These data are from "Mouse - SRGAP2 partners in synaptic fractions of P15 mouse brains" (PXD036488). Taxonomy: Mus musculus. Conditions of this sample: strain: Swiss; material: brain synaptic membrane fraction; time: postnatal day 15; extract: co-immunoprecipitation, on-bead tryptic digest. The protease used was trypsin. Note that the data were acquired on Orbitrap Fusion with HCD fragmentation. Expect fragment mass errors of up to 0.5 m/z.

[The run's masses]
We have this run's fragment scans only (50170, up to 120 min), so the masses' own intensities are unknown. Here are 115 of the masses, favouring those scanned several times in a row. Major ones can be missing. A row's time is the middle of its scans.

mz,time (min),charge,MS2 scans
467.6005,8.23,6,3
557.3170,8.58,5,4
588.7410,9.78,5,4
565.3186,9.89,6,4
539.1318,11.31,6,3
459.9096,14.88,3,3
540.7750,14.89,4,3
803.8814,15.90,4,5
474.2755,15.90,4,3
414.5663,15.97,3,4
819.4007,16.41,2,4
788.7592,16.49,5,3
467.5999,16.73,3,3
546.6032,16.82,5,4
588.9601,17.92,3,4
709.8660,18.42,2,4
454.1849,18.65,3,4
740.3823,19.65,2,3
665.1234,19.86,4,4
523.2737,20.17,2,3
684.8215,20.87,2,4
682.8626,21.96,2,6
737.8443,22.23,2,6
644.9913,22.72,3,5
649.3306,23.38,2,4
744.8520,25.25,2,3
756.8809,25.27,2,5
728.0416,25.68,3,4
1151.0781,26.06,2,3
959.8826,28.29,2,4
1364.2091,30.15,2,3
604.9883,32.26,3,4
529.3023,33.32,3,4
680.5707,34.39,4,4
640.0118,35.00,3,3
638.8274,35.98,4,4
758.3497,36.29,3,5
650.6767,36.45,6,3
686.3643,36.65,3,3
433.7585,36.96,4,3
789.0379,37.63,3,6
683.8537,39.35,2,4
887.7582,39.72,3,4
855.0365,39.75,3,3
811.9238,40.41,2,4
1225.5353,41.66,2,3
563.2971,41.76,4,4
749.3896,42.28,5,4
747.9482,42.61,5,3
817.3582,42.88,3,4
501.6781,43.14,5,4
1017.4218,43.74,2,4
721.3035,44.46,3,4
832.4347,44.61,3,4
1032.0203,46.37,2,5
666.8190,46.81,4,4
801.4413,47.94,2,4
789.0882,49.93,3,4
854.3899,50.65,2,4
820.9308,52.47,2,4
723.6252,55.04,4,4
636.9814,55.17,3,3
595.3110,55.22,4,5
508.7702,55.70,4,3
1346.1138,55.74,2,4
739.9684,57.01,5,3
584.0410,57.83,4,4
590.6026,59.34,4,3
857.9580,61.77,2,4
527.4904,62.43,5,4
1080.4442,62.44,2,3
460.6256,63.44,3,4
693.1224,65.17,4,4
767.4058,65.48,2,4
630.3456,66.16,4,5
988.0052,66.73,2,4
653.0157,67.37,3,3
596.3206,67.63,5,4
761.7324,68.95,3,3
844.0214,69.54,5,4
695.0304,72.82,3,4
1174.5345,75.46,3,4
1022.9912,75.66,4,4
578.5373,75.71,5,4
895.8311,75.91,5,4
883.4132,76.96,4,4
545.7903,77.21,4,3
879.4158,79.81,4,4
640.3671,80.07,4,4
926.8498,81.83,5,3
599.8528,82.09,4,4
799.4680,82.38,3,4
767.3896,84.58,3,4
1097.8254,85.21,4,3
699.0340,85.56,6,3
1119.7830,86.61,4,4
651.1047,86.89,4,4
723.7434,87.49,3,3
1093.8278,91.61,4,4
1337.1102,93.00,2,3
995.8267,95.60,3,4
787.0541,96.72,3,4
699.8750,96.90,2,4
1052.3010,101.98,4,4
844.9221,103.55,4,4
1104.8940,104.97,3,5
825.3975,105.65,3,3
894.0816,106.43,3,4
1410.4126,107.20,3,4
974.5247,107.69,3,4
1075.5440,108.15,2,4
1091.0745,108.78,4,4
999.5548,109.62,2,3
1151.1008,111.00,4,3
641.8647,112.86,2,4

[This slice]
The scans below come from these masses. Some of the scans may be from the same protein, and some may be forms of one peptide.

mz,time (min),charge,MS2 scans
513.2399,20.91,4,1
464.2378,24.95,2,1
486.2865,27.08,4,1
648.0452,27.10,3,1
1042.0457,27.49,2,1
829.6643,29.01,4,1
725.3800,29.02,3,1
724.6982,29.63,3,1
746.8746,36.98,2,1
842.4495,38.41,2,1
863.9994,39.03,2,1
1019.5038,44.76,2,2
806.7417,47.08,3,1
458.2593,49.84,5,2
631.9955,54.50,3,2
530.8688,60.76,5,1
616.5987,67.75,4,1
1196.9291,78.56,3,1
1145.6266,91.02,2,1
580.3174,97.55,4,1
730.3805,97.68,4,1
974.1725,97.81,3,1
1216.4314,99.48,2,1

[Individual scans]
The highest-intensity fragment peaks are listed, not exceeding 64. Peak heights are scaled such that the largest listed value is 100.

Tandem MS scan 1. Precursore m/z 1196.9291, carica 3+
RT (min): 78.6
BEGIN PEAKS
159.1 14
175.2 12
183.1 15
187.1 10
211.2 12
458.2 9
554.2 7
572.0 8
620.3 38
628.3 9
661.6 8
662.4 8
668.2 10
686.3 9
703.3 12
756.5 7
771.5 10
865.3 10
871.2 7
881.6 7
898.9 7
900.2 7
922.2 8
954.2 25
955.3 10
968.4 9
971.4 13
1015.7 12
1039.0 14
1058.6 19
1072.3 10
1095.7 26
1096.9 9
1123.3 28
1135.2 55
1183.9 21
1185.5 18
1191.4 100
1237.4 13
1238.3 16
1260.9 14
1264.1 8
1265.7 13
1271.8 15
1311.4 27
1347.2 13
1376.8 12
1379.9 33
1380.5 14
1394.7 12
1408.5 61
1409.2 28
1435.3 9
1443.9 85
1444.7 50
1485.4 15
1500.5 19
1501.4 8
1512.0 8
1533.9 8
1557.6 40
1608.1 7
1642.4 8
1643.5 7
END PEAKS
Peak labels: 175.2 (y1 +R) | 620.3 (y5) | 881.6 (y15++) | 1058.6 (y19++) | 1123.3 (y20++ +E) | 1311.4 (y23++ +FND) | 1379.9 (y24++ +H) | 1408.5 (y25++ +G) | 1443.9 (y26++ +A) | 1500.5 (y27++ +I) | 1557.6 (y28++ +N) | 1608.1 (y29++ +T) | 1072.3 (y29+++) | 1135.2 (y31+++ +ST) | 187.1 (b2 +SV) | 703.3 (b7) | 968.4 (b10 +AGH) | 971.4 (b19++) | 1485.4 (b28++) | 1642.4 (b31++ +SLN) | 458.2 (b5-H2O) | 686.3 (b7-NH3) | 756.5 (b8-H2O) | 1260.9 (b24-H2O++) | 159.1 (a2)
Top candidate: SVSTTNIAGHFNDESPLGLRQILSQSTDSLNMR
Match probability: 0.99

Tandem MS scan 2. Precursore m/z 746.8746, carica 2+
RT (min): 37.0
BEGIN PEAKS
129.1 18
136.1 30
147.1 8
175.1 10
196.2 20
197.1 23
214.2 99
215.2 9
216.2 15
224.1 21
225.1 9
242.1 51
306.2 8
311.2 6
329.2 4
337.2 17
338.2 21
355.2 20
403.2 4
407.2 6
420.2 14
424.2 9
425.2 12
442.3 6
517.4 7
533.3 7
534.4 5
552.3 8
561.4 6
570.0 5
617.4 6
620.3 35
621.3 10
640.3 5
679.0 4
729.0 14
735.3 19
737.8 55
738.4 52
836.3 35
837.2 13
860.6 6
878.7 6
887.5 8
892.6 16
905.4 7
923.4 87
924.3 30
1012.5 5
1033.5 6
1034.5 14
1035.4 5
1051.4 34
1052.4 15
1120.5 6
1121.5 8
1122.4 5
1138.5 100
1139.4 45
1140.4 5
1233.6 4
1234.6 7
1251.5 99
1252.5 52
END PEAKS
Peak labels: 175.1 (y1 +R) | 306.2 (y2 +M) | 420.2 (y3 +N) | 533.3 (y4 +L) | 620.3 (y5 +S) | 735.3 (y6 +D) | 836.3 (y7 +T) | 923.4 (y8 +S) | 1051.4 (y9 +Q) | 1138.5 (y10 +S) | 1251.5 (y11 +L) | 242.1 (b2 +QI) | 355.2 (b3 +L) | 442.3 (b4 +S) | 403.2 (y3-NH3) | 905.4 (y8-H2O) | 1033.5 (y9-H2O) | 1034.5 (y9-NH3) | 517.4 (y9-H2O++) | 1120.5 (y10-H2O) | 1121.5 (y10-NH3) | 1233.6 (y11-H2O) | 1234.6 (y11-NH3) | 617.4 (y11-H2O++) | 224.1 (b2-H2O) | 337.2 (b3-H2O) | 338.2 (b3-NH3) | 424.2 (b4-H2O) | 425.2 (b4-NH3) | 552.3 (b5-H2O) | 640.3 (b6-NH3) | 214.2 (a2) | 737.8 (p-H2O++) | 621.3 (y5 13C) | 837.2 (y7 13C) | 924.3 (y8 13C) | 1035.4 (y9-NH3 13C) | 1052.4 (y9 13C) | 1122.4 (y10-NH3 13C) | 1139.4 (y10 13C) | 1252.5 (y11 13C)
Top candidate: QILSQSTDSLNMR
Match probability: 0.99

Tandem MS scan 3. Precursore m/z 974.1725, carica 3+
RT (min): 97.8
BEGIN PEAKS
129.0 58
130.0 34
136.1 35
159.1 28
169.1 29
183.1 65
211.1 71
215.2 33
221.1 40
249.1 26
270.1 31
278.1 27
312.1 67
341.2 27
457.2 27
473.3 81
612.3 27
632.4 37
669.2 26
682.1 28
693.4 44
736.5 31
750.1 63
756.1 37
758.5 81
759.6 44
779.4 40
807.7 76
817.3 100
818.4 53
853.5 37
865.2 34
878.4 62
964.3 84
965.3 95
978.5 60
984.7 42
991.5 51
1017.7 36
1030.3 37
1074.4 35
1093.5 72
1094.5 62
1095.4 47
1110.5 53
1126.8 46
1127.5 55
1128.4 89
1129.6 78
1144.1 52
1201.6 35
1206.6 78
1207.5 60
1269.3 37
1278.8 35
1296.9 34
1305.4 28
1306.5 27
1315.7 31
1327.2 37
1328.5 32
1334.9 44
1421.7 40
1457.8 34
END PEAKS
Peak labels: 473.3 (y5) | 817.3 (y9) | 964.3 (y10 +F) | 1093.5 (y11 +E) | 1206.6 (y12 +L) | 1305.4 (y13 +V) | 1128.4 (b10) | 693.4 (b12++ +KE) | 750.1 (b13++ +I) | 807.7 (b14++ +D) | 978.5 (b17++ +VLE) | 129.0 (y1-H2O) | 612.3 (b6-NH3) | 818.4 (y9 13C) | 1094.5 (y11 13C) | 1129.6 (b10 13C) | 1207.5 (y12 13C) | 1306.5 (y13 13C)
Top candidate: GLEESITRLEKEIDVLEFGESAPAASK with an M+2 precursor
Match probability: 0.90

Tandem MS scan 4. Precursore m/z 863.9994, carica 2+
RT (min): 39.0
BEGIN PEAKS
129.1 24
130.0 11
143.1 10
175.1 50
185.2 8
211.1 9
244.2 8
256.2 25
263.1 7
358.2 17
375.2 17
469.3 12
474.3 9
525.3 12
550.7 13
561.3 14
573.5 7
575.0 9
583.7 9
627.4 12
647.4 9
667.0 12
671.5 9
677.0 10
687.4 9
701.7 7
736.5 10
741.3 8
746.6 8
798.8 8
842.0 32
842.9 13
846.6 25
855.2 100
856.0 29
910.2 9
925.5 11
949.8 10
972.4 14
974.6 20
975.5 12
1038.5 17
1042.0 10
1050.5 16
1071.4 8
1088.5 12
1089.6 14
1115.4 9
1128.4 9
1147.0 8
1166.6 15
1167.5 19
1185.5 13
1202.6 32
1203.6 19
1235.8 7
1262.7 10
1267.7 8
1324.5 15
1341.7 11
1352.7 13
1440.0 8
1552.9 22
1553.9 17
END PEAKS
Peak labels: 175.1 (y1 +R) | 375.2 (y3 +SL) | 474.3 (y4 +V) | 561.3 (y5 +S) | 974.6 (y9) | 1088.5 (y10 +N) | 1202.6 (y11 +N) | 143.1 (b2 +AA) | 256.2 (b3 +L) | 525.3 (b5 +LR) | 925.5 (b9) | 1038.5 (b10 +L) | 1166.6 (b11 +Q) | 627.4 (b12++ +S) | 1352.7 (b13 +V) | 677.0 (b13++) | 1552.9 (b15 +SL) | 358.2 (y3-NH3) | 1341.7 (y12-NH3) | 1235.8 (b12-H2O) | 736.5 (y13++ or b7-NH3) | 855.2 (p-H2O++) | 975.5 (y9 13C) | 1203.6 (y11 13C) | 1553.9 (b15 13C)
Top candidate: AALLRNNTALQSVSLR
Match probability: 0.99

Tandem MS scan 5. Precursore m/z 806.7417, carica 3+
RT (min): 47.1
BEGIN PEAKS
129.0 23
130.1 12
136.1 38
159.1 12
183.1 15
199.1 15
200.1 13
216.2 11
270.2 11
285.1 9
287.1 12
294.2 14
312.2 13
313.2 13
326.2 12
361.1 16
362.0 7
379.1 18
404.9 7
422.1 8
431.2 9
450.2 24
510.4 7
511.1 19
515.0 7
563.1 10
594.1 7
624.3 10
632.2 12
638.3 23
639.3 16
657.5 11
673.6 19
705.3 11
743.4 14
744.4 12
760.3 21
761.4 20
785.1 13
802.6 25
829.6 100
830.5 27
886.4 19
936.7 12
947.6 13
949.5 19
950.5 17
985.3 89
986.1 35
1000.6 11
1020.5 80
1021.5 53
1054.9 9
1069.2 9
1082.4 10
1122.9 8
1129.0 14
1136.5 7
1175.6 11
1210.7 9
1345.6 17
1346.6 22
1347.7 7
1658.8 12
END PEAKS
Peak labels: 431.2 (y4) | 216.2 (y4++) | 632.2 (y7 +GSG) | 760.3 (y9 +GA) | 1020.5 (y11 +PY) | 1345.6 (y14 +PLD) | 673.6 (y14++) | 829.6 (y18++) | 886.4 (y19++ +L) | 936.7 (y20++ +T) | 985.3 (y21++ +P) | 379.1 (b3 +YSQ) | 450.2 (b4 +A) | 1658.8 (b16) | 1136.5 (b24++) | 129.0 (y1-H2O) | 515.0 (y17-H2O+++) | 361.1 (b3-H2O) | 743.4 (b7-H2O or y9-NH3) | 136.1 (immonium Y) | 1021.5 (y11 13C)
Top candidate: YSQAPTLPSGAPLDPYGAGSGRAGK
Match probability: 0.90

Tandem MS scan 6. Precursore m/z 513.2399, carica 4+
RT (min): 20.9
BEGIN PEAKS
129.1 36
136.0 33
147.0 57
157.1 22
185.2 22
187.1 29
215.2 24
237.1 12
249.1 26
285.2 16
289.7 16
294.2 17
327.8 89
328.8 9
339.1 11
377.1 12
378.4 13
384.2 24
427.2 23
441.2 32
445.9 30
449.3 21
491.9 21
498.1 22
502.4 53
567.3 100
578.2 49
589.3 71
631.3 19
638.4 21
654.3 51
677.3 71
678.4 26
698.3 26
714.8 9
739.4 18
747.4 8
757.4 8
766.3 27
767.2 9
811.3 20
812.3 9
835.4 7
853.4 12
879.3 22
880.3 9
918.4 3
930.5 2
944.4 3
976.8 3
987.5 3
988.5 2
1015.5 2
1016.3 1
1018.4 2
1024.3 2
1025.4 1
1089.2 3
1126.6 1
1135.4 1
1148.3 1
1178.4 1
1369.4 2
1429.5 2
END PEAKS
Peak labels: no assignments
Top candidate: unknown

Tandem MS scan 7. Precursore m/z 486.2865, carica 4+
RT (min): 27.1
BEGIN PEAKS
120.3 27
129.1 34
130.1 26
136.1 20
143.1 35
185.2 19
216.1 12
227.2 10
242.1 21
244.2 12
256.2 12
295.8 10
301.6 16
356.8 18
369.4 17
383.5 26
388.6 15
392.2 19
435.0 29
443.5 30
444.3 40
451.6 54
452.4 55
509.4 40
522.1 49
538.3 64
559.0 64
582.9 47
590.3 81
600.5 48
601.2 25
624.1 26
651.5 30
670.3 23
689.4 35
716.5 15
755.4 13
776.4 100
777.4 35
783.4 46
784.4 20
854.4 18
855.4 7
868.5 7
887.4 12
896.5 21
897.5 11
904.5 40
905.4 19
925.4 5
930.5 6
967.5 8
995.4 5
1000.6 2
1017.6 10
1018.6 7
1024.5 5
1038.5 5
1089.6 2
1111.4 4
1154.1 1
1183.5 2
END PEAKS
Against scan 4, the neutral mass is about 215.13 Da heavier. Shared peaks include scan 4's b2, b3, b9 and b10. Moved by the same mass: that scan's y3 to 590.3 (y5 here), y4 to 689.4 (y6 here), y5 to 776.4 (y7 here).
Peak labels: 590.3 (y5) | 295.8 (y5++) | 689.4 (y6 +V) | 776.4 (y7 +S) | 388.6 (y7++) | 904.5 (y8 +Q) | 1017.6 (y9 +L) | 509.4 (y9++) | 143.1 (b2 +AA) | 256.2 (b3 +L) | 185.2 (b4++ +L) | 854.4 (b8) | 925.4 (b9 +A) | 1038.5 (b10 +L) | 216.1 (y2-H2O) | 887.4 (y8-NH3) | 1000.6 (y9-NH3) | 777.4 (y7 13C) | 855.4 (b8 13C) | 905.4 (y8 13C) | 1018.6 (y9 13C)
Top candidate: AALLRNNTALQSVSLRSK
Match probability: 0.99

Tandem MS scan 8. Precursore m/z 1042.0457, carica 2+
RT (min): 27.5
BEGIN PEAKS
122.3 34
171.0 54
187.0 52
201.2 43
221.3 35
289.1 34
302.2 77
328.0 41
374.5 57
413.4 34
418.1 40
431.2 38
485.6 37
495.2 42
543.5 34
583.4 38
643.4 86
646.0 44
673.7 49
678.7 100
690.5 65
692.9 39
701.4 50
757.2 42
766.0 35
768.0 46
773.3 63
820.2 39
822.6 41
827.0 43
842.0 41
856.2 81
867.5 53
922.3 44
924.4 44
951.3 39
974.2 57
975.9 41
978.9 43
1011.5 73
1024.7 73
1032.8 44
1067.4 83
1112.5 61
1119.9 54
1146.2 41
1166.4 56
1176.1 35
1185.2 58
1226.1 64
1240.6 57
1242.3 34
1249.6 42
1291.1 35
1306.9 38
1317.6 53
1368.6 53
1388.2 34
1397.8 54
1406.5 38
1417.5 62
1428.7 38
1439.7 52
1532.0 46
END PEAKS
Peak labels: 289.1 (y2 +NR) | 418.1 (y3 +E) | 643.4 (y5 +PK) | 1011.5 (y9) | 1112.5 (y10 +T) | 1240.6 (y11 +Q) | 1368.6 (y12 +Q) | 1439.7 (y13 +A) | 827.0 (y15++ +VN) | 431.2 (b4) | 1032.8 (p-H2O++)
Top candidate: SETLVNAQQTPLGTPKENR
Match probability: 0.99

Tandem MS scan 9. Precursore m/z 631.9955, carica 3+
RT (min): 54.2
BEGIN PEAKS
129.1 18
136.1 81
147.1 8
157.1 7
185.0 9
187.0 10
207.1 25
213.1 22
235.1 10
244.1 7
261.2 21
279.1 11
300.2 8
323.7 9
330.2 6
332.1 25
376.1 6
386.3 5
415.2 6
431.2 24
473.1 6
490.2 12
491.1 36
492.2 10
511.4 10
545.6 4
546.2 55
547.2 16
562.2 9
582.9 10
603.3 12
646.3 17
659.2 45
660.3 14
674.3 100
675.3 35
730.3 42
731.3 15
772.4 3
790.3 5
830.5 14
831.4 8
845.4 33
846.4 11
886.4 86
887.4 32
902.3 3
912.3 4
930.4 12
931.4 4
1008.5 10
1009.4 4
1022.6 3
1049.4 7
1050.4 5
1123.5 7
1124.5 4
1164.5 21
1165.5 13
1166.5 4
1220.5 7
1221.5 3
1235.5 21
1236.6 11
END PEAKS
Peak labels: 147.1 (y1 +K) | 261.2 (y2 +N) | 332.1 (y3 +A) | 431.2 (y4 +V) | 546.2 (y5 +D) | 659.2 (y6 +L) | 330.2 (y6++) | 730.3 (y7 +A) | 845.4 (y8 +D) | 1008.5 (y9 +Y) | 1123.5 (y10 +D) | 562.2 (y10++) | 1220.5 (y11 +P) | 830.5 (y15++) | 235.1 (b2 +AY) | 490.2 (b4 +VR) | 603.3 (b5 +L) | 674.3 (b6 +A) | 386.3 (b7++ +P) | 886.4 (b8 +D) | 1049.4 (b9 +Y) | 1164.5 (b10 +D) | 582.9 (b10++) | 1235.5 (b11 +A) | 129.1 (y1-H2O) | 244.1 (y2-NH3) | 473.1 (b4-NH3) | 207.1 (a2) | 646.3 (y12++ or a6) | 136.1 (immonium Y) | 547.2 (y5 13C) | 660.3 (y6 13C) | 675.3 (b6 13C) | 731.3 (y7 13C) | 846.4 (y8 13C) | 887.4 (b8 13C) | 1009.4 (y9 13C) | 1050.4 (b9 13C) | 1124.5 (y10 13C) | 1165.5 (b10 13C) | 1221.5 (y11 13C) | 1236.6 (b11 13C)
Top candidate: AYVRLAPDYDALDVANK
Match probability: 0.99

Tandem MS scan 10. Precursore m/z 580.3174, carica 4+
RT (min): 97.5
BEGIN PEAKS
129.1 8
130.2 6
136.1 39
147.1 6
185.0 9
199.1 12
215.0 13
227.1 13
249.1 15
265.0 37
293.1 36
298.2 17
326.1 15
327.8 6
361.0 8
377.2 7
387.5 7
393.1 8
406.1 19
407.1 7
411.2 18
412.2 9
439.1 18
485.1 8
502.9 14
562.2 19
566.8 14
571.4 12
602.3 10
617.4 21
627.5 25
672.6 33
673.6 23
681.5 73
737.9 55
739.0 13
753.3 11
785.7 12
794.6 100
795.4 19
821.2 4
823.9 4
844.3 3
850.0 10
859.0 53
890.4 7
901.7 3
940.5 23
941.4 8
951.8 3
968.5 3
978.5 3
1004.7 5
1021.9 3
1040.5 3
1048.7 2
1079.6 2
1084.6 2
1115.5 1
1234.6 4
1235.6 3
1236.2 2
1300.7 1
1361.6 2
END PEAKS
Peak labels: 147.1 (y1 +K) | 753.3 (y6) | 377.2 (y6++) | 890.4 (y7 +H) | 566.8 (y9++ +EL) | 617.4 (y10++ +T) | 1361.6 (y11 +Q) | 681.5 (y11++) | 737.9 (y12++ +I) | 794.6 (y13++ +L) | 859.0 (y14++ +E) | 627.5 (y15+++ +Y) | 227.1 (b2 +[Gln->pyro-Glu]-QD) | 326.1 (b3 +V) | 439.1 (b4 +I) | 602.3 (b5 +Y) | 844.3 (b7 +EL) | 901.7 (b15++) | 129.1 (y1-H2O) | 672.6 (y11-H2O++) | 785.7 (y13-H2O++) | 850.0 (y14-H2O++) | 199.1 (a2) | 298.2 (a3) | 411.2 (a4) | 940.5 (y15++ or b8-NH3) | 136.1 (immonium Y)
Top candidate: [Gln->pyro-Glu]-QDVIYELIQTELHHVRTLK
Match probability: 0.99

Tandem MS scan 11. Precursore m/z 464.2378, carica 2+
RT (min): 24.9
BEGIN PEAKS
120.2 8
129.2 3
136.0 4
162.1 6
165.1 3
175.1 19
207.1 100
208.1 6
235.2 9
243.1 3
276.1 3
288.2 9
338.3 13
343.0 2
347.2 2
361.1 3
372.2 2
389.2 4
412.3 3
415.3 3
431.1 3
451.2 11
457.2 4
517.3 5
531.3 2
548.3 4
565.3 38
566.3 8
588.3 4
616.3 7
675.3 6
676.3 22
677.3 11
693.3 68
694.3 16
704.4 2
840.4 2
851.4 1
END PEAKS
Peak labels: 175.1 (y1 +R) | 288.2 (y2 +I) | 451.2 (y3 +Y) | 565.3 (y4 +N) | 693.3 (y5 +Q) | 235.2 (b2 +SF) | 548.3 (y4-NH3) | 675.3 (y5-H2O) | 676.3 (y5-NH3) | 207.1 (a2) | 120.2 (immonium F) | 136.0 (immonium Y) | 566.3 (y4 13C) | 677.3 (y5-NH3 13C) | 694.3 (y5 13C)
Top candidate: SFQNYIR
Match probability: 0.99

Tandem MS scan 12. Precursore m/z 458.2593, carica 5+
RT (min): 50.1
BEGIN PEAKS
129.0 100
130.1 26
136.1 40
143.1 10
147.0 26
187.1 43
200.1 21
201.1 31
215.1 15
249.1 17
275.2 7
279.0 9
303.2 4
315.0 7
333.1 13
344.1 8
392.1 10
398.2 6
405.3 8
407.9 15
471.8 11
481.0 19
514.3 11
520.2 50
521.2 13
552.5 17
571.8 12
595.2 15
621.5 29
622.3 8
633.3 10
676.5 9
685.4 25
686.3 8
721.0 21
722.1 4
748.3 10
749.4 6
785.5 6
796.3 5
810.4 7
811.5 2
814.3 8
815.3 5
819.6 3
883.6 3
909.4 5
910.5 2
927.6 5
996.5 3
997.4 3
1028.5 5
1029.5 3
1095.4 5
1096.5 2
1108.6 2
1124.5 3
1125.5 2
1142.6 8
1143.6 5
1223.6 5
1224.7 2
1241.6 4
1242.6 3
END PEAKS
Peak labels: 147.0 (y1 +K) | 333.1 (y3 +GE) | 814.3 (y7) | 407.9 (y7++) | 927.6 (y8 +L) | 1142.6 (y10 +NT) | 571.8 (y10++) | 685.4 (y12++ +KV) | 721.0 (y13++ +A) | 481.0 (y13+++) | 514.3 (y14+++ +V) | 552.5 (y15+++ +D) | 405.3 (b3 +KLY) | 520.2 (b4 +D) | 633.3 (b5 +I) | 748.3 (b6 +D) | 129.0 (y1-H2O) | 909.4 (y8-H2O) | 1124.5 (y10-H2O) | 1223.6 (y11-H2O) | 676.5 (y12-H2O++) | 621.5 (y11++ or b11-H2O++) | 136.1 (immonium Y) | 521.2 (b4 13C) | 749.4 (b6 13C) | 815.3 (y7 13C) | 1125.5 (y10-H2O 13C) | 1143.6 (y10 13C) | 1224.7 (y11-H2O 13C)
Top candidate: KLYDIDVAKVNTLIRPDGEK
Match probability: 0.99

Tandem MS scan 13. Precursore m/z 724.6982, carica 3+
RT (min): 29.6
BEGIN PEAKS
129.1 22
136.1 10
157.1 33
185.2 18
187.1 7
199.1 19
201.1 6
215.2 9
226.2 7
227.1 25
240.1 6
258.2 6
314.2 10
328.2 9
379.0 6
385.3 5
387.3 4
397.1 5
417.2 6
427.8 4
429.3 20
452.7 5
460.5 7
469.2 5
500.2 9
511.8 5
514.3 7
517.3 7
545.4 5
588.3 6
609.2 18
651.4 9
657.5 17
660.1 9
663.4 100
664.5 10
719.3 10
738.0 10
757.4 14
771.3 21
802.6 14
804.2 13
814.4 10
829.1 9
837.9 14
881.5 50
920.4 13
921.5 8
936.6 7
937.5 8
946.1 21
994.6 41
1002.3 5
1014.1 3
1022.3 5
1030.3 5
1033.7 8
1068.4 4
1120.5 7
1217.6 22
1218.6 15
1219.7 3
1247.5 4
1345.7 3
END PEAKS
Peak labels: 429.3 (y4) | 215.2 (y4++) | 500.2 (y5 +A) | 757.4 (y7 +EK) | 920.4 (y8 +Y) | 1033.7 (y9 +L) | 517.3 (y9++) | 1120.5 (y10 +S) | 1217.6 (y11 +P) | 609.2 (y11++) | 1345.7 (y12 +Q) | 738.0 (y13++ +E) | 802.6 (y14++ +E) | 837.9 (y15++ +A) | 881.5 (y16++ +S) | 946.1 (y17++ +E) | 994.6 (y18++ +P) | 663.4 (y18+++) | 185.2 (b2 +AL) | 129.1 (y1-H2O) | 187.1 (y2-NH3) | 314.2 (y3-H2O) | 829.1 (y15-H2O++) | 157.1 (a2) | 136.1 (immonium Y) | 921.5 (y8 13C) | 1218.6 (y11 13C)
Top candidate: ALPESAEEQPSLYEKAPQGK
Match probability: 0.99

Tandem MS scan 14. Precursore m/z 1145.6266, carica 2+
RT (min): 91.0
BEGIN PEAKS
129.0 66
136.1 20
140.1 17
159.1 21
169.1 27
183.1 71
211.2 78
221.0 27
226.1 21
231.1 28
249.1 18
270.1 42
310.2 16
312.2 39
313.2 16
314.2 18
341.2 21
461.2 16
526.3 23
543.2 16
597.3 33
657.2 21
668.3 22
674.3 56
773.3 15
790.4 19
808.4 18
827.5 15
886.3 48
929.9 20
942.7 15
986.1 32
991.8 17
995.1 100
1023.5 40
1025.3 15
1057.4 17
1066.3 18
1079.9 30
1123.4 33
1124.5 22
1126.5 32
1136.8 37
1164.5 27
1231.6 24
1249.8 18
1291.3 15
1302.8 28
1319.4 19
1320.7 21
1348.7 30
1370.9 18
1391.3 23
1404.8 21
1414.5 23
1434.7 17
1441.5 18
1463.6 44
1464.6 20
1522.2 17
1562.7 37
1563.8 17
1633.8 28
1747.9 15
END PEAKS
Against scan 9, the neutral mass is about 396.27 Da heavier. Recurring here: scan 9's b6, b8 and b10. Moved by the same mass: scan 9's y1 to 543.2 (y5 here), y4 to 827.5 (y8 here), y7 to 1126.5 (y11 here), y9 to 1404.8 (y13 here).
Peak labels: 543.2 (y5) | 827.5 (y8 +VAN) | 1126.5 (y11 +ALD) | 1404.8 (y13 +YD) | 674.3 (b6) | 886.3 (b8 +PD) | 1164.5 (b10 +YD) | 1348.7 (b12 +AL) | 1463.6 (b13 +D) | 1562.7 (b14 +V) | 1633.8 (b15 +A) | 1747.9 (b16 +N) | 995.1 (b18++ +KI) | 1023.5 (b19++ +G) | 526.3 (y5-NH3) | 657.2 (b6-NH3 or y6) | 1136.8 (p-H2O++) | 136.1 (immonium Y) | 1464.6 (b13 13C) | 1563.8 (b14 13C)
Top candidate: AYVRLAPDYDALDVANKIGII
Match probability: 0.99

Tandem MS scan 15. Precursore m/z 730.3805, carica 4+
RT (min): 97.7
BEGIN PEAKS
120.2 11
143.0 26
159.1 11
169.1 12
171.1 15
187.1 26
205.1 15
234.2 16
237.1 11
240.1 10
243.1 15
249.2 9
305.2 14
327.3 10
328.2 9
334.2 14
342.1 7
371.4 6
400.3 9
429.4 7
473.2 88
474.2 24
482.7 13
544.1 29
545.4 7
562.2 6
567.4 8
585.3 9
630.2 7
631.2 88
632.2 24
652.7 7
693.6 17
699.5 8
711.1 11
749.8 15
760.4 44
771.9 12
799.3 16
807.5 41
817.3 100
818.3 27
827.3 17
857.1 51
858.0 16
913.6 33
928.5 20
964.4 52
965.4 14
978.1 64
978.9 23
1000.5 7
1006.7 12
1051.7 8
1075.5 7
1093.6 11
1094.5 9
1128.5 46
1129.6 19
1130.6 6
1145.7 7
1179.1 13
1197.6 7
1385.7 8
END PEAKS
Peak labels: 234.2 (y2 +SK) | 305.2 (y3 +A) | 473.2 (y5 +PA) | 237.1 (y5++) | 544.1 (y6 +A) | 631.2 (y7 +S) | 760.4 (y8 +E) | 817.3 (y9 +G) | 964.4 (y10 +F) | 482.7 (y10++) | 1093.6 (y11 +E) | 711.1 (y14++ +DVL) | 1145.7 (y21++) | 171.1 (b2 +GL) | 1128.5 (b10) | 1385.7 (b12 +KE) | 693.6 (b12++) | 749.8 (b13++ +I) | 807.5 (b14++ +D) | 857.1 (b15++ +V) | 913.6 (b16++ +L) | 978.1 (b17++ +E) | 1051.7 (b18++ +F) | 799.3 (y9-H2O) | 1075.5 (y11-H2O) | 1179.1 (b21-H2O++) | 143.0 (a2) | 474.2 (y5 13C) | 632.2 (y7 13C) | 818.3 (y9 13C) | 965.4 (y10 13C) | 1094.5 (y11 13C) | 1129.6 (b10 13C)
Top candidate: GLEESITRLEKEIDVLEFGESAPAASK
Match probability: 0.99

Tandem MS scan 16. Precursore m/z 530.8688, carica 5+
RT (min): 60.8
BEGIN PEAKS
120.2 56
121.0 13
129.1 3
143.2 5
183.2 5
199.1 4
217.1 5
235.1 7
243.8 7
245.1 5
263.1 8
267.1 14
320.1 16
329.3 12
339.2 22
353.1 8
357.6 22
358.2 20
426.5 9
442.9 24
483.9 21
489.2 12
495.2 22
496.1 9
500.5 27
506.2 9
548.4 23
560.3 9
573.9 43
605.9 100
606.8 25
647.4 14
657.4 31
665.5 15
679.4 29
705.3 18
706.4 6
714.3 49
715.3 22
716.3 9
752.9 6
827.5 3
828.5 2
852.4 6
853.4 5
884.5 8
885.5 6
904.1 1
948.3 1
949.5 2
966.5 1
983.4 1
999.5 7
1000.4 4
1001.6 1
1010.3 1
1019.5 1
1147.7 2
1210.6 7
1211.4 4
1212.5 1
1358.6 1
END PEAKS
Peak labels: 489.2 (y4) | 560.3 (y5 +A) | 657.4 (y6 +P) | 329.3 (y6++) | 714.3 (y7 +G) | 357.6 (y7++) | 827.5 (y8 +L) | 884.5 (y9 +G) | 442.9 (y9++) | 999.5 (y10 +D) | 500.5 (y10++) | 573.9 (y11++ +F) | 647.4 (y12++ +F) | 358.2 (b3 +NSR) | 495.2 (b4 +H) | 705.3 (b6 +PI) | 353.1 (b6++) | 852.4 (b7 +F) | 483.9 (b8++ +N) | 548.4 (b9++ +E) | 1210.6 (b10 +D) | 605.9 (b10++) | 679.4 (b11++ +F) | 752.9 (b12++ +F) | 665.5 (b17+++) | 129.1 (y1-H2O) | 120.2 (immonium F) | 496.1 (b4 13C) | 706.4 (b6 13C) | 715.3 (y7 13C) | 828.5 (y8 13C) | 1000.4 (y10 13C) | 1211.4 (b10 13C)
Top candidate: NSRHPIFNEDFFFDGLGPASVRK
Match probability: 0.99

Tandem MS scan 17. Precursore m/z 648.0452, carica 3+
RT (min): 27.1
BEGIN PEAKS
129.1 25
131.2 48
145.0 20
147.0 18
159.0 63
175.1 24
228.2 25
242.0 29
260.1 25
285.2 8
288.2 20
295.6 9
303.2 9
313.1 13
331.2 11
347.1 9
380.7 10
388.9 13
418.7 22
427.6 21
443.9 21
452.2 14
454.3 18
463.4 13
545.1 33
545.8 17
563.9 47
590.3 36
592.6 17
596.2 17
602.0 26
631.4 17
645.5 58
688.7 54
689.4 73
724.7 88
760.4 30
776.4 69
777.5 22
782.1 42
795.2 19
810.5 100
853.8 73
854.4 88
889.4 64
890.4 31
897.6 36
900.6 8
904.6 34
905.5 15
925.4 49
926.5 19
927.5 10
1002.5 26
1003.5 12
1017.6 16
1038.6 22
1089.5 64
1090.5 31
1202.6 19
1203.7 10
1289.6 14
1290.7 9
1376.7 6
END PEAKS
Same neutral mass as scan 7, in a different charge state and at about the same time. Recurring here: scan 7's b10, y5, y5++, y6, y7, y7++, y8 and y9.
Peak labels: 147.0 (y1 +K) | 590.3 (y5) | 295.6 (y5++) | 689.4 (y6 +V) | 776.4 (y7 +S) | 388.9 (y7++) | 904.6 (y8 +Q) | 1017.6 (y9 +L) | 545.1 (y10++ +A) | 900.6 (y16++) | 854.4 (b8) | 925.4 (b9 +A) | 463.4 (b9++) | 1038.6 (b10 +L) | 129.1 (y1-H2O) | 454.3 (b9-H2O++) | 228.2 (a3) | 777.5 (y7 13C) | 905.5 (y8 13C) | 926.5 (b9 13C)
Top candidate: AALLRNNTALQSVSLRSK
Match probability: 0.90

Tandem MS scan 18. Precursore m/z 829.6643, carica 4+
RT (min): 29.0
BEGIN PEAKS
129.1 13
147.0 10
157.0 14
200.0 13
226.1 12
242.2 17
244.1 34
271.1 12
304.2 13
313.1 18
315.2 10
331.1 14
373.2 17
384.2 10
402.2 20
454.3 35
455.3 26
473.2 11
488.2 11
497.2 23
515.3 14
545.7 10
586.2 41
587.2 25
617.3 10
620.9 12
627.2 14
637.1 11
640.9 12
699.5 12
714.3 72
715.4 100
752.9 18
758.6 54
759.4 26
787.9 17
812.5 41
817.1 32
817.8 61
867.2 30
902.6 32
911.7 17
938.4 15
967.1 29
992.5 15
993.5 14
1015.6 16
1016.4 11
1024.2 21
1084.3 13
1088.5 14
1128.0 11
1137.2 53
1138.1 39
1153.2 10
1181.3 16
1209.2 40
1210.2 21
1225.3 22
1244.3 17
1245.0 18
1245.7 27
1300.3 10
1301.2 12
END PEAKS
Peak labels: 147.0 (y1 +K) | 244.1 (y2 +P) | 315.2 (y3 +A) | 992.5 (y9) | 902.6 (y17++) | 1024.2 (y20++ +DGA) | 1088.5 (y21++ +E) | 1137.2 (y22++ +P) | 758.6 (y22+++) | 1209.2 (y24++ +GS) | 1245.0 (y25++ +A) | 331.1 (b3 +MAQ) | 402.2 (b4 +A) | 515.3 (b5 +L) | 586.2 (b6 +A) | 129.1 (y1-H2O) | 226.1 (y2-H2O) | 313.1 (b3-H2O) | 1153.2 (b24-H2O++) | 497.2 (b5-H2O or y9++) | 938.4 (b10-NH3 or y18++)
Top candidate: MAQALALQAGSPEDGAPPRGSESTPDSLHKAPK with an M+1 precursor
Match probability: 0.40
Runners-up: MAQALALQ[Deamidated]AGSPEDGAPPRGSESTPDSLHKAPK, 0.15; MAQALALQAGSPEDGAPPR[Deamidated]GSESTPDSLHKAPK, 0.05

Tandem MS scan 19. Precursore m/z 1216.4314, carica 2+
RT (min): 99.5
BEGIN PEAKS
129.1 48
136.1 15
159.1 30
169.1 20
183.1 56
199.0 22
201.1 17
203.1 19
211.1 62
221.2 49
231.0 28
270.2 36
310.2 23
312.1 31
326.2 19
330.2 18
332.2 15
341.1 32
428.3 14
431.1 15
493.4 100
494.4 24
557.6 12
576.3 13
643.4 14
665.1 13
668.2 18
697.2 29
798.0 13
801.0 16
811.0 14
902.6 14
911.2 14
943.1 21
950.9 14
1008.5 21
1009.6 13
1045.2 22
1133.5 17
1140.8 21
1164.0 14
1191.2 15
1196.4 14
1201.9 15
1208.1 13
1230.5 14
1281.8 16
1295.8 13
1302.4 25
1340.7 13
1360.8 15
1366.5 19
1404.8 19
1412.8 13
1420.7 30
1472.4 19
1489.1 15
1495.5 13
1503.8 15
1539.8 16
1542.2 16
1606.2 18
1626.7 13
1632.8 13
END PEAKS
Peak labels: no assignments
Top candidate: unidentified

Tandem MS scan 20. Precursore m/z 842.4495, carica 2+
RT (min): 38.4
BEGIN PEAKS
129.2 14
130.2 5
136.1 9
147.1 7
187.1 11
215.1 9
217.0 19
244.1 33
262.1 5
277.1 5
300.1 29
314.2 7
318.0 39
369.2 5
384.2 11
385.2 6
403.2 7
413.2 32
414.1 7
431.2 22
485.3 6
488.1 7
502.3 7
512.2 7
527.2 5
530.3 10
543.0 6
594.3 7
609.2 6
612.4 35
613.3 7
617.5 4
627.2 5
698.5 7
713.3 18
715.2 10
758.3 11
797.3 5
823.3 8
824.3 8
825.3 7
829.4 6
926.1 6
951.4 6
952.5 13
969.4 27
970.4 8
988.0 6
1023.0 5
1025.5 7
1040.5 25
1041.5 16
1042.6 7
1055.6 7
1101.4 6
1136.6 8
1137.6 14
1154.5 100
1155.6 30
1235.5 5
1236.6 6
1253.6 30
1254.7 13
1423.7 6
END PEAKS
Compared with scan 8, this peptide measures about 399.19 Da lighter. The peaks in common include scan 8's b4. Moved by the same mass: that scan's y5 to 244.1 (y2 here), y9 to 612.4 (y6 here), y10 to 713.3 (y7 here), y12 to 969.4 (y9 here), y13 to 1040.5 (y10 here).
Peak labels: 147.1 (y1 +K) | 244.1 (y2 +P) | 612.4 (y6) | 713.3 (y7 +T) | 969.4 (y9 +QQ) | 485.3 (y9++) | 1040.5 (y10 +A) | 1154.5 (y11 +N) | 1253.6 (y12 +V) | 217.0 (b2 +SE) | 318.0 (b3 +T) | 431.2 (b4 +L) | 530.3 (b5 +V) | 715.2 (b7 +NA) | 129.2 (y1-H2O) | 384.2 (y4-H2O) | 594.3 (y6-H2O) | 823.3 (y8-H2O) | 824.3 (y8-NH3) | 952.5 (y9-NH3) | 1136.6 (y11-H2O) | 1137.6 (y11-NH3) | 1236.6 (y12-NH3) | 300.1 (b3-H2O) | 413.2 (b4-H2O) | 512.2 (b5-H2O) | 627.2 (b6-NH3) | 1423.7 (b14-NH3) | 403.2 (a4) | 502.3 (a5) | 613.3 (y6 13C) | 970.4 (y9 13C) | 1041.5 (y10 13C) | 1155.6 (y11 13C) | 1254.7 (y12 13C)
Top candidate: SETLVNAQQTPLGTPK
Match probability: 0.99

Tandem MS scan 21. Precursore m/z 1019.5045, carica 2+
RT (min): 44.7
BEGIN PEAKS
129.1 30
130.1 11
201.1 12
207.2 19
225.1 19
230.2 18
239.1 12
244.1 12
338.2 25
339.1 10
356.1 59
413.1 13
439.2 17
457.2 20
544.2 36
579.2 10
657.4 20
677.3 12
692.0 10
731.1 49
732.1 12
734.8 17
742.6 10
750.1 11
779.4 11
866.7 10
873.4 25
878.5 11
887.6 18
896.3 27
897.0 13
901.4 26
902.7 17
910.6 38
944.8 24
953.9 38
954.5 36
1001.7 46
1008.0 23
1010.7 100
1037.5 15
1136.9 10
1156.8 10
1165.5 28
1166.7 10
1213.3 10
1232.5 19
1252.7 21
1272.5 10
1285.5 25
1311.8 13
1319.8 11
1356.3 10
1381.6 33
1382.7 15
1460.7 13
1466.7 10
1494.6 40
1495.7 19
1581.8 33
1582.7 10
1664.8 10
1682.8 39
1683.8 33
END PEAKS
Peak labels: 356.1 (y3 +HSI) | 457.2 (y4 +T) | 544.2 (y5 +S) | 657.4 (y6 +I) | 873.4 (y8 +SE) | 1001.7 (y9 +Q) | 1285.5 (y11 +RQ) | 902.7 (y15++) | 1037.5 (b8) | 1165.5 (b9 +Q) | 1252.7 (b10 +S) | 1381.6 (b11 +E) | 1494.6 (b12 +I) | 1581.8 (b13 +S) | 1682.8 (b14 +T) | 910.6 (b15++ +H) | 953.9 (b16++ +S) | 201.1 (y2-H2O) | 338.2 (y3-H2O) | 439.2 (y4-H2O) | 1664.8 (b14-H2O) | 207.2 (a2) | 1466.7 (a12) | 1010.7 (p-H2O++) | 1166.7 (b9 13C) | 1382.7 (b11 13C) | 1495.7 (b12 13C) | 1582.7 (b13 13C) | 1683.8 (b14 13C)
Top candidate: SFQNYIRQQSEISTHSI
Match probability: 0.99

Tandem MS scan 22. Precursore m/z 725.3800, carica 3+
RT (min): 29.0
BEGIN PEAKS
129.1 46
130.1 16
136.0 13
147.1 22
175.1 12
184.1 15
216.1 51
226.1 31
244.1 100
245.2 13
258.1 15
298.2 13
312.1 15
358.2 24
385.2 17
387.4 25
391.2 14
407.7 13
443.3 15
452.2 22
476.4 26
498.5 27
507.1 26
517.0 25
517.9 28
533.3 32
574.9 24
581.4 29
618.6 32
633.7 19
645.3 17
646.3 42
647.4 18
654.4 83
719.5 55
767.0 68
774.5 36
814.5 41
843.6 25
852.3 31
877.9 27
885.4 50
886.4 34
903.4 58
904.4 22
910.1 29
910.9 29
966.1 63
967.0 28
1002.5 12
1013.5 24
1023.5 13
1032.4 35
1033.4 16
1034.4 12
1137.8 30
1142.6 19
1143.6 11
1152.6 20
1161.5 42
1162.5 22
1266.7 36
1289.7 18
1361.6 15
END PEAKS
Peak labels: 147.1 (y1 +K) | 244.1 (y2 +P) | 358.2 (y3 +N) | 814.5 (y7) | 407.7 (y7++) | 885.4 (y8 +A) | 1013.5 (y9 +Q) | 507.1 (y9++) | 1142.6 (y10 +E) | 391.2 (b3 +SFR) | 533.3 (b5 +AA) | 646.3 (b6 +L) | 774.5 (b7 +Q) | 903.4 (b8 +E) | 452.2 (b8++) | 1032.4 (b9 +E) | 517.0 (b9++) | 1161.5 (b10 +E) | 581.4 (b10++) | 1289.7 (b11 +Q) | 645.3 (b11++) | 852.3 (b15++) | 966.1 (b17++ +IN) | 129.1 (y1-H2O) | 226.1 (y2-H2O) | 498.5 (y9-H2O++) | 843.6 (b15-H2O++) | 443.3 (y8++ or b8-H2O++) | 719.5 (p-H2O+++) | 647.4 (b6 13C) | 886.4 (y8 13C) | 904.4 (b8 13C) | 1033.4 (b9 13C) | 1143.6 (y10 13C) | 1162.5 (b10 13C)
Top candidate: SFRAALQEEEQASKQINPK
Match probability: 0.99

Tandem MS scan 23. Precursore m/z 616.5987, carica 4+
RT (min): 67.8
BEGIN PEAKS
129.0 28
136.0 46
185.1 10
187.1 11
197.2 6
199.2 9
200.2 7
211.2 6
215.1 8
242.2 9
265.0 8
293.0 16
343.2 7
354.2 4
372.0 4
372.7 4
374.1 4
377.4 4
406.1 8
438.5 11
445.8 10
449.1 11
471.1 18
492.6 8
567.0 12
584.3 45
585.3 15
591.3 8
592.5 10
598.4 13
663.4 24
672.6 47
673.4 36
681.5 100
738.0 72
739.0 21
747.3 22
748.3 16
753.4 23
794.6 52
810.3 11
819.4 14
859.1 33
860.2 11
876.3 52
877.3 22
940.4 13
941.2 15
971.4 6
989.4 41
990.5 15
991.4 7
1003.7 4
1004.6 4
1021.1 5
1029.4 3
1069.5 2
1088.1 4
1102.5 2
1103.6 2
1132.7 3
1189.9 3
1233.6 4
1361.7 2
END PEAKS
Against scan 10, the neutral mass is about 145.13 Da heavier. Recurring here: that scan's y6, y6++, y11, y11++, y12++, y13++ and y14++. Moved by the same mass: that scan's b2 to 372.0 (b3 here), b3 to 471.1 (b4 here), b4 to 584.3 (b5 here), b5 to 747.3 (b6 here), b7 to 989.4 (b8 here).
Peak labels: 753.4 (y6) | 377.4 (y6++) | 445.8 (y7++ +H) | 1003.7 (y8 +L) | 1132.7 (y9 +E) | 1233.6 (y10 +T) | 1361.7 (y11 +Q) | 681.5 (y11++) | 738.0 (y12++ +I) | 492.6 (y12+++) | 794.6 (y13++ +L) | 859.1 (y14++ +E) | 940.4 (y15++ +Y) | 372.0 (b3 +KQD) | 471.1 (b4 +V) | 584.3 (b5 +I) | 293.0 (b5++) | 747.3 (b6 +Y) | 374.1 (b6++) | 876.3 (b7 +E) | 438.5 (b7++) | 989.4 (b8 +L) | 343.2 (y3-H2O) | 354.2 (b3-H2O) | 971.4 (b8-H2O) | 129.0 (y1-H2O or b2++) | 567.0 (y9++ or y14-H2O+++) | 136.0 (immonium Y) | 585.3 (b5 13C) | 877.3 (b7 13C) | 990.5 (b8 13C)
Top candidate: KQDVIYELIQTELHHVRTLK
Match probability: 0.99

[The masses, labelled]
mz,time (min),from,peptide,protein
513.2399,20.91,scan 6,unassigned,-
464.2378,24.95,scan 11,SFQNYIR,Rasa3
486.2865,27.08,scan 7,AALLRNNTALQSVSLRSK,Arhgef2
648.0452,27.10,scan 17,AALLRNNTALQSVSLRSK,Arhgef2
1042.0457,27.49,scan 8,SETLVNAQQTPLGTPKENR,Palm
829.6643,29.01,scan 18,MAQALALQAGSPEDGAPPRGSESTPDSLHKAPK with an M+1 precursor (only a guess),"Ppfia3, if the peptide is right"
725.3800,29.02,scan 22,SFRAALQEEEQASKQINPK,Kif2a
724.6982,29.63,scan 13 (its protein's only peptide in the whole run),ALPESAEEQPSLYEKAPQGK,Tmem35a (rests on one peptide)
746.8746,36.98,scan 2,QILSQSTDSLNMR,Arhgef2
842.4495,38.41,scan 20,SETLVNAQQTPLGTPK,Palm
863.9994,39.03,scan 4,AALLRNNTALQSVSLR,Arhgef2
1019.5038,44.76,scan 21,SFQNYIRQQSEISTHSI,Rasa3
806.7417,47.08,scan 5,YSQAPTLPSGAPLDPYGAGSGRAGK,Ppfia3
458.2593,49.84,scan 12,KLYDIDVAKVNTLIRPDGEK,Rpl23a
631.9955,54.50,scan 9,AYVRLAPDYDALDVANK,Rpl23a
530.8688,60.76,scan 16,NSRHPIFNEDFFFDGLGPASVRK,C2cd4c
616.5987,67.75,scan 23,KQDVIYELIQTELHHVRTLK,Arhgef2
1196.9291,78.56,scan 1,SVSTTNIAGHFNDESPLGLRQILSQSTDSLNMR,Arhgef2
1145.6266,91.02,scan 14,AYVRLAPDYDALDVANKIGII,Rpl23a
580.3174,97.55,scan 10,[Gln->pyro-Glu]-QDVIYELIQTELHHVRTLK,Arhgef2
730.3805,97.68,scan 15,GLEESITRLEKEIDVLEFGESAPAASK,Palm
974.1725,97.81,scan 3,GLEESITRLEKEIDVLEFGESAPAASK with an M+2 precursor,Palm
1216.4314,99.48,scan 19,unassigned,-

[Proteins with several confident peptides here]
- Scans 1, 2, 4, 7, 10, 17 and 23: 6 peptides of Rho guanine nucleotide exchange factor 2 (Arhgef2, Q60875). These scans cover residues 96-113, 149-181 and 237-256 of its 985 residues.
- Scans 3, 8, 15 and 20: 3 peptides of Paralemmin-1 (Palm, Q9Z0P4). These scans cover residues 83-109 and 132-150 of its 383 residues.
- Scans 9, 12 and 14: 3 peptides of Large ribosomal subunit protein uL23 (Rpl23a, P62751). These scans cover residues 115-134 and 136-156 of its 156 residues.
- Scans 11 and 21: 2 peptides of Ras GTPase-activating protein 3 (Rasa3, Q60790). These scans cover residues 818-834 of its 834 residues.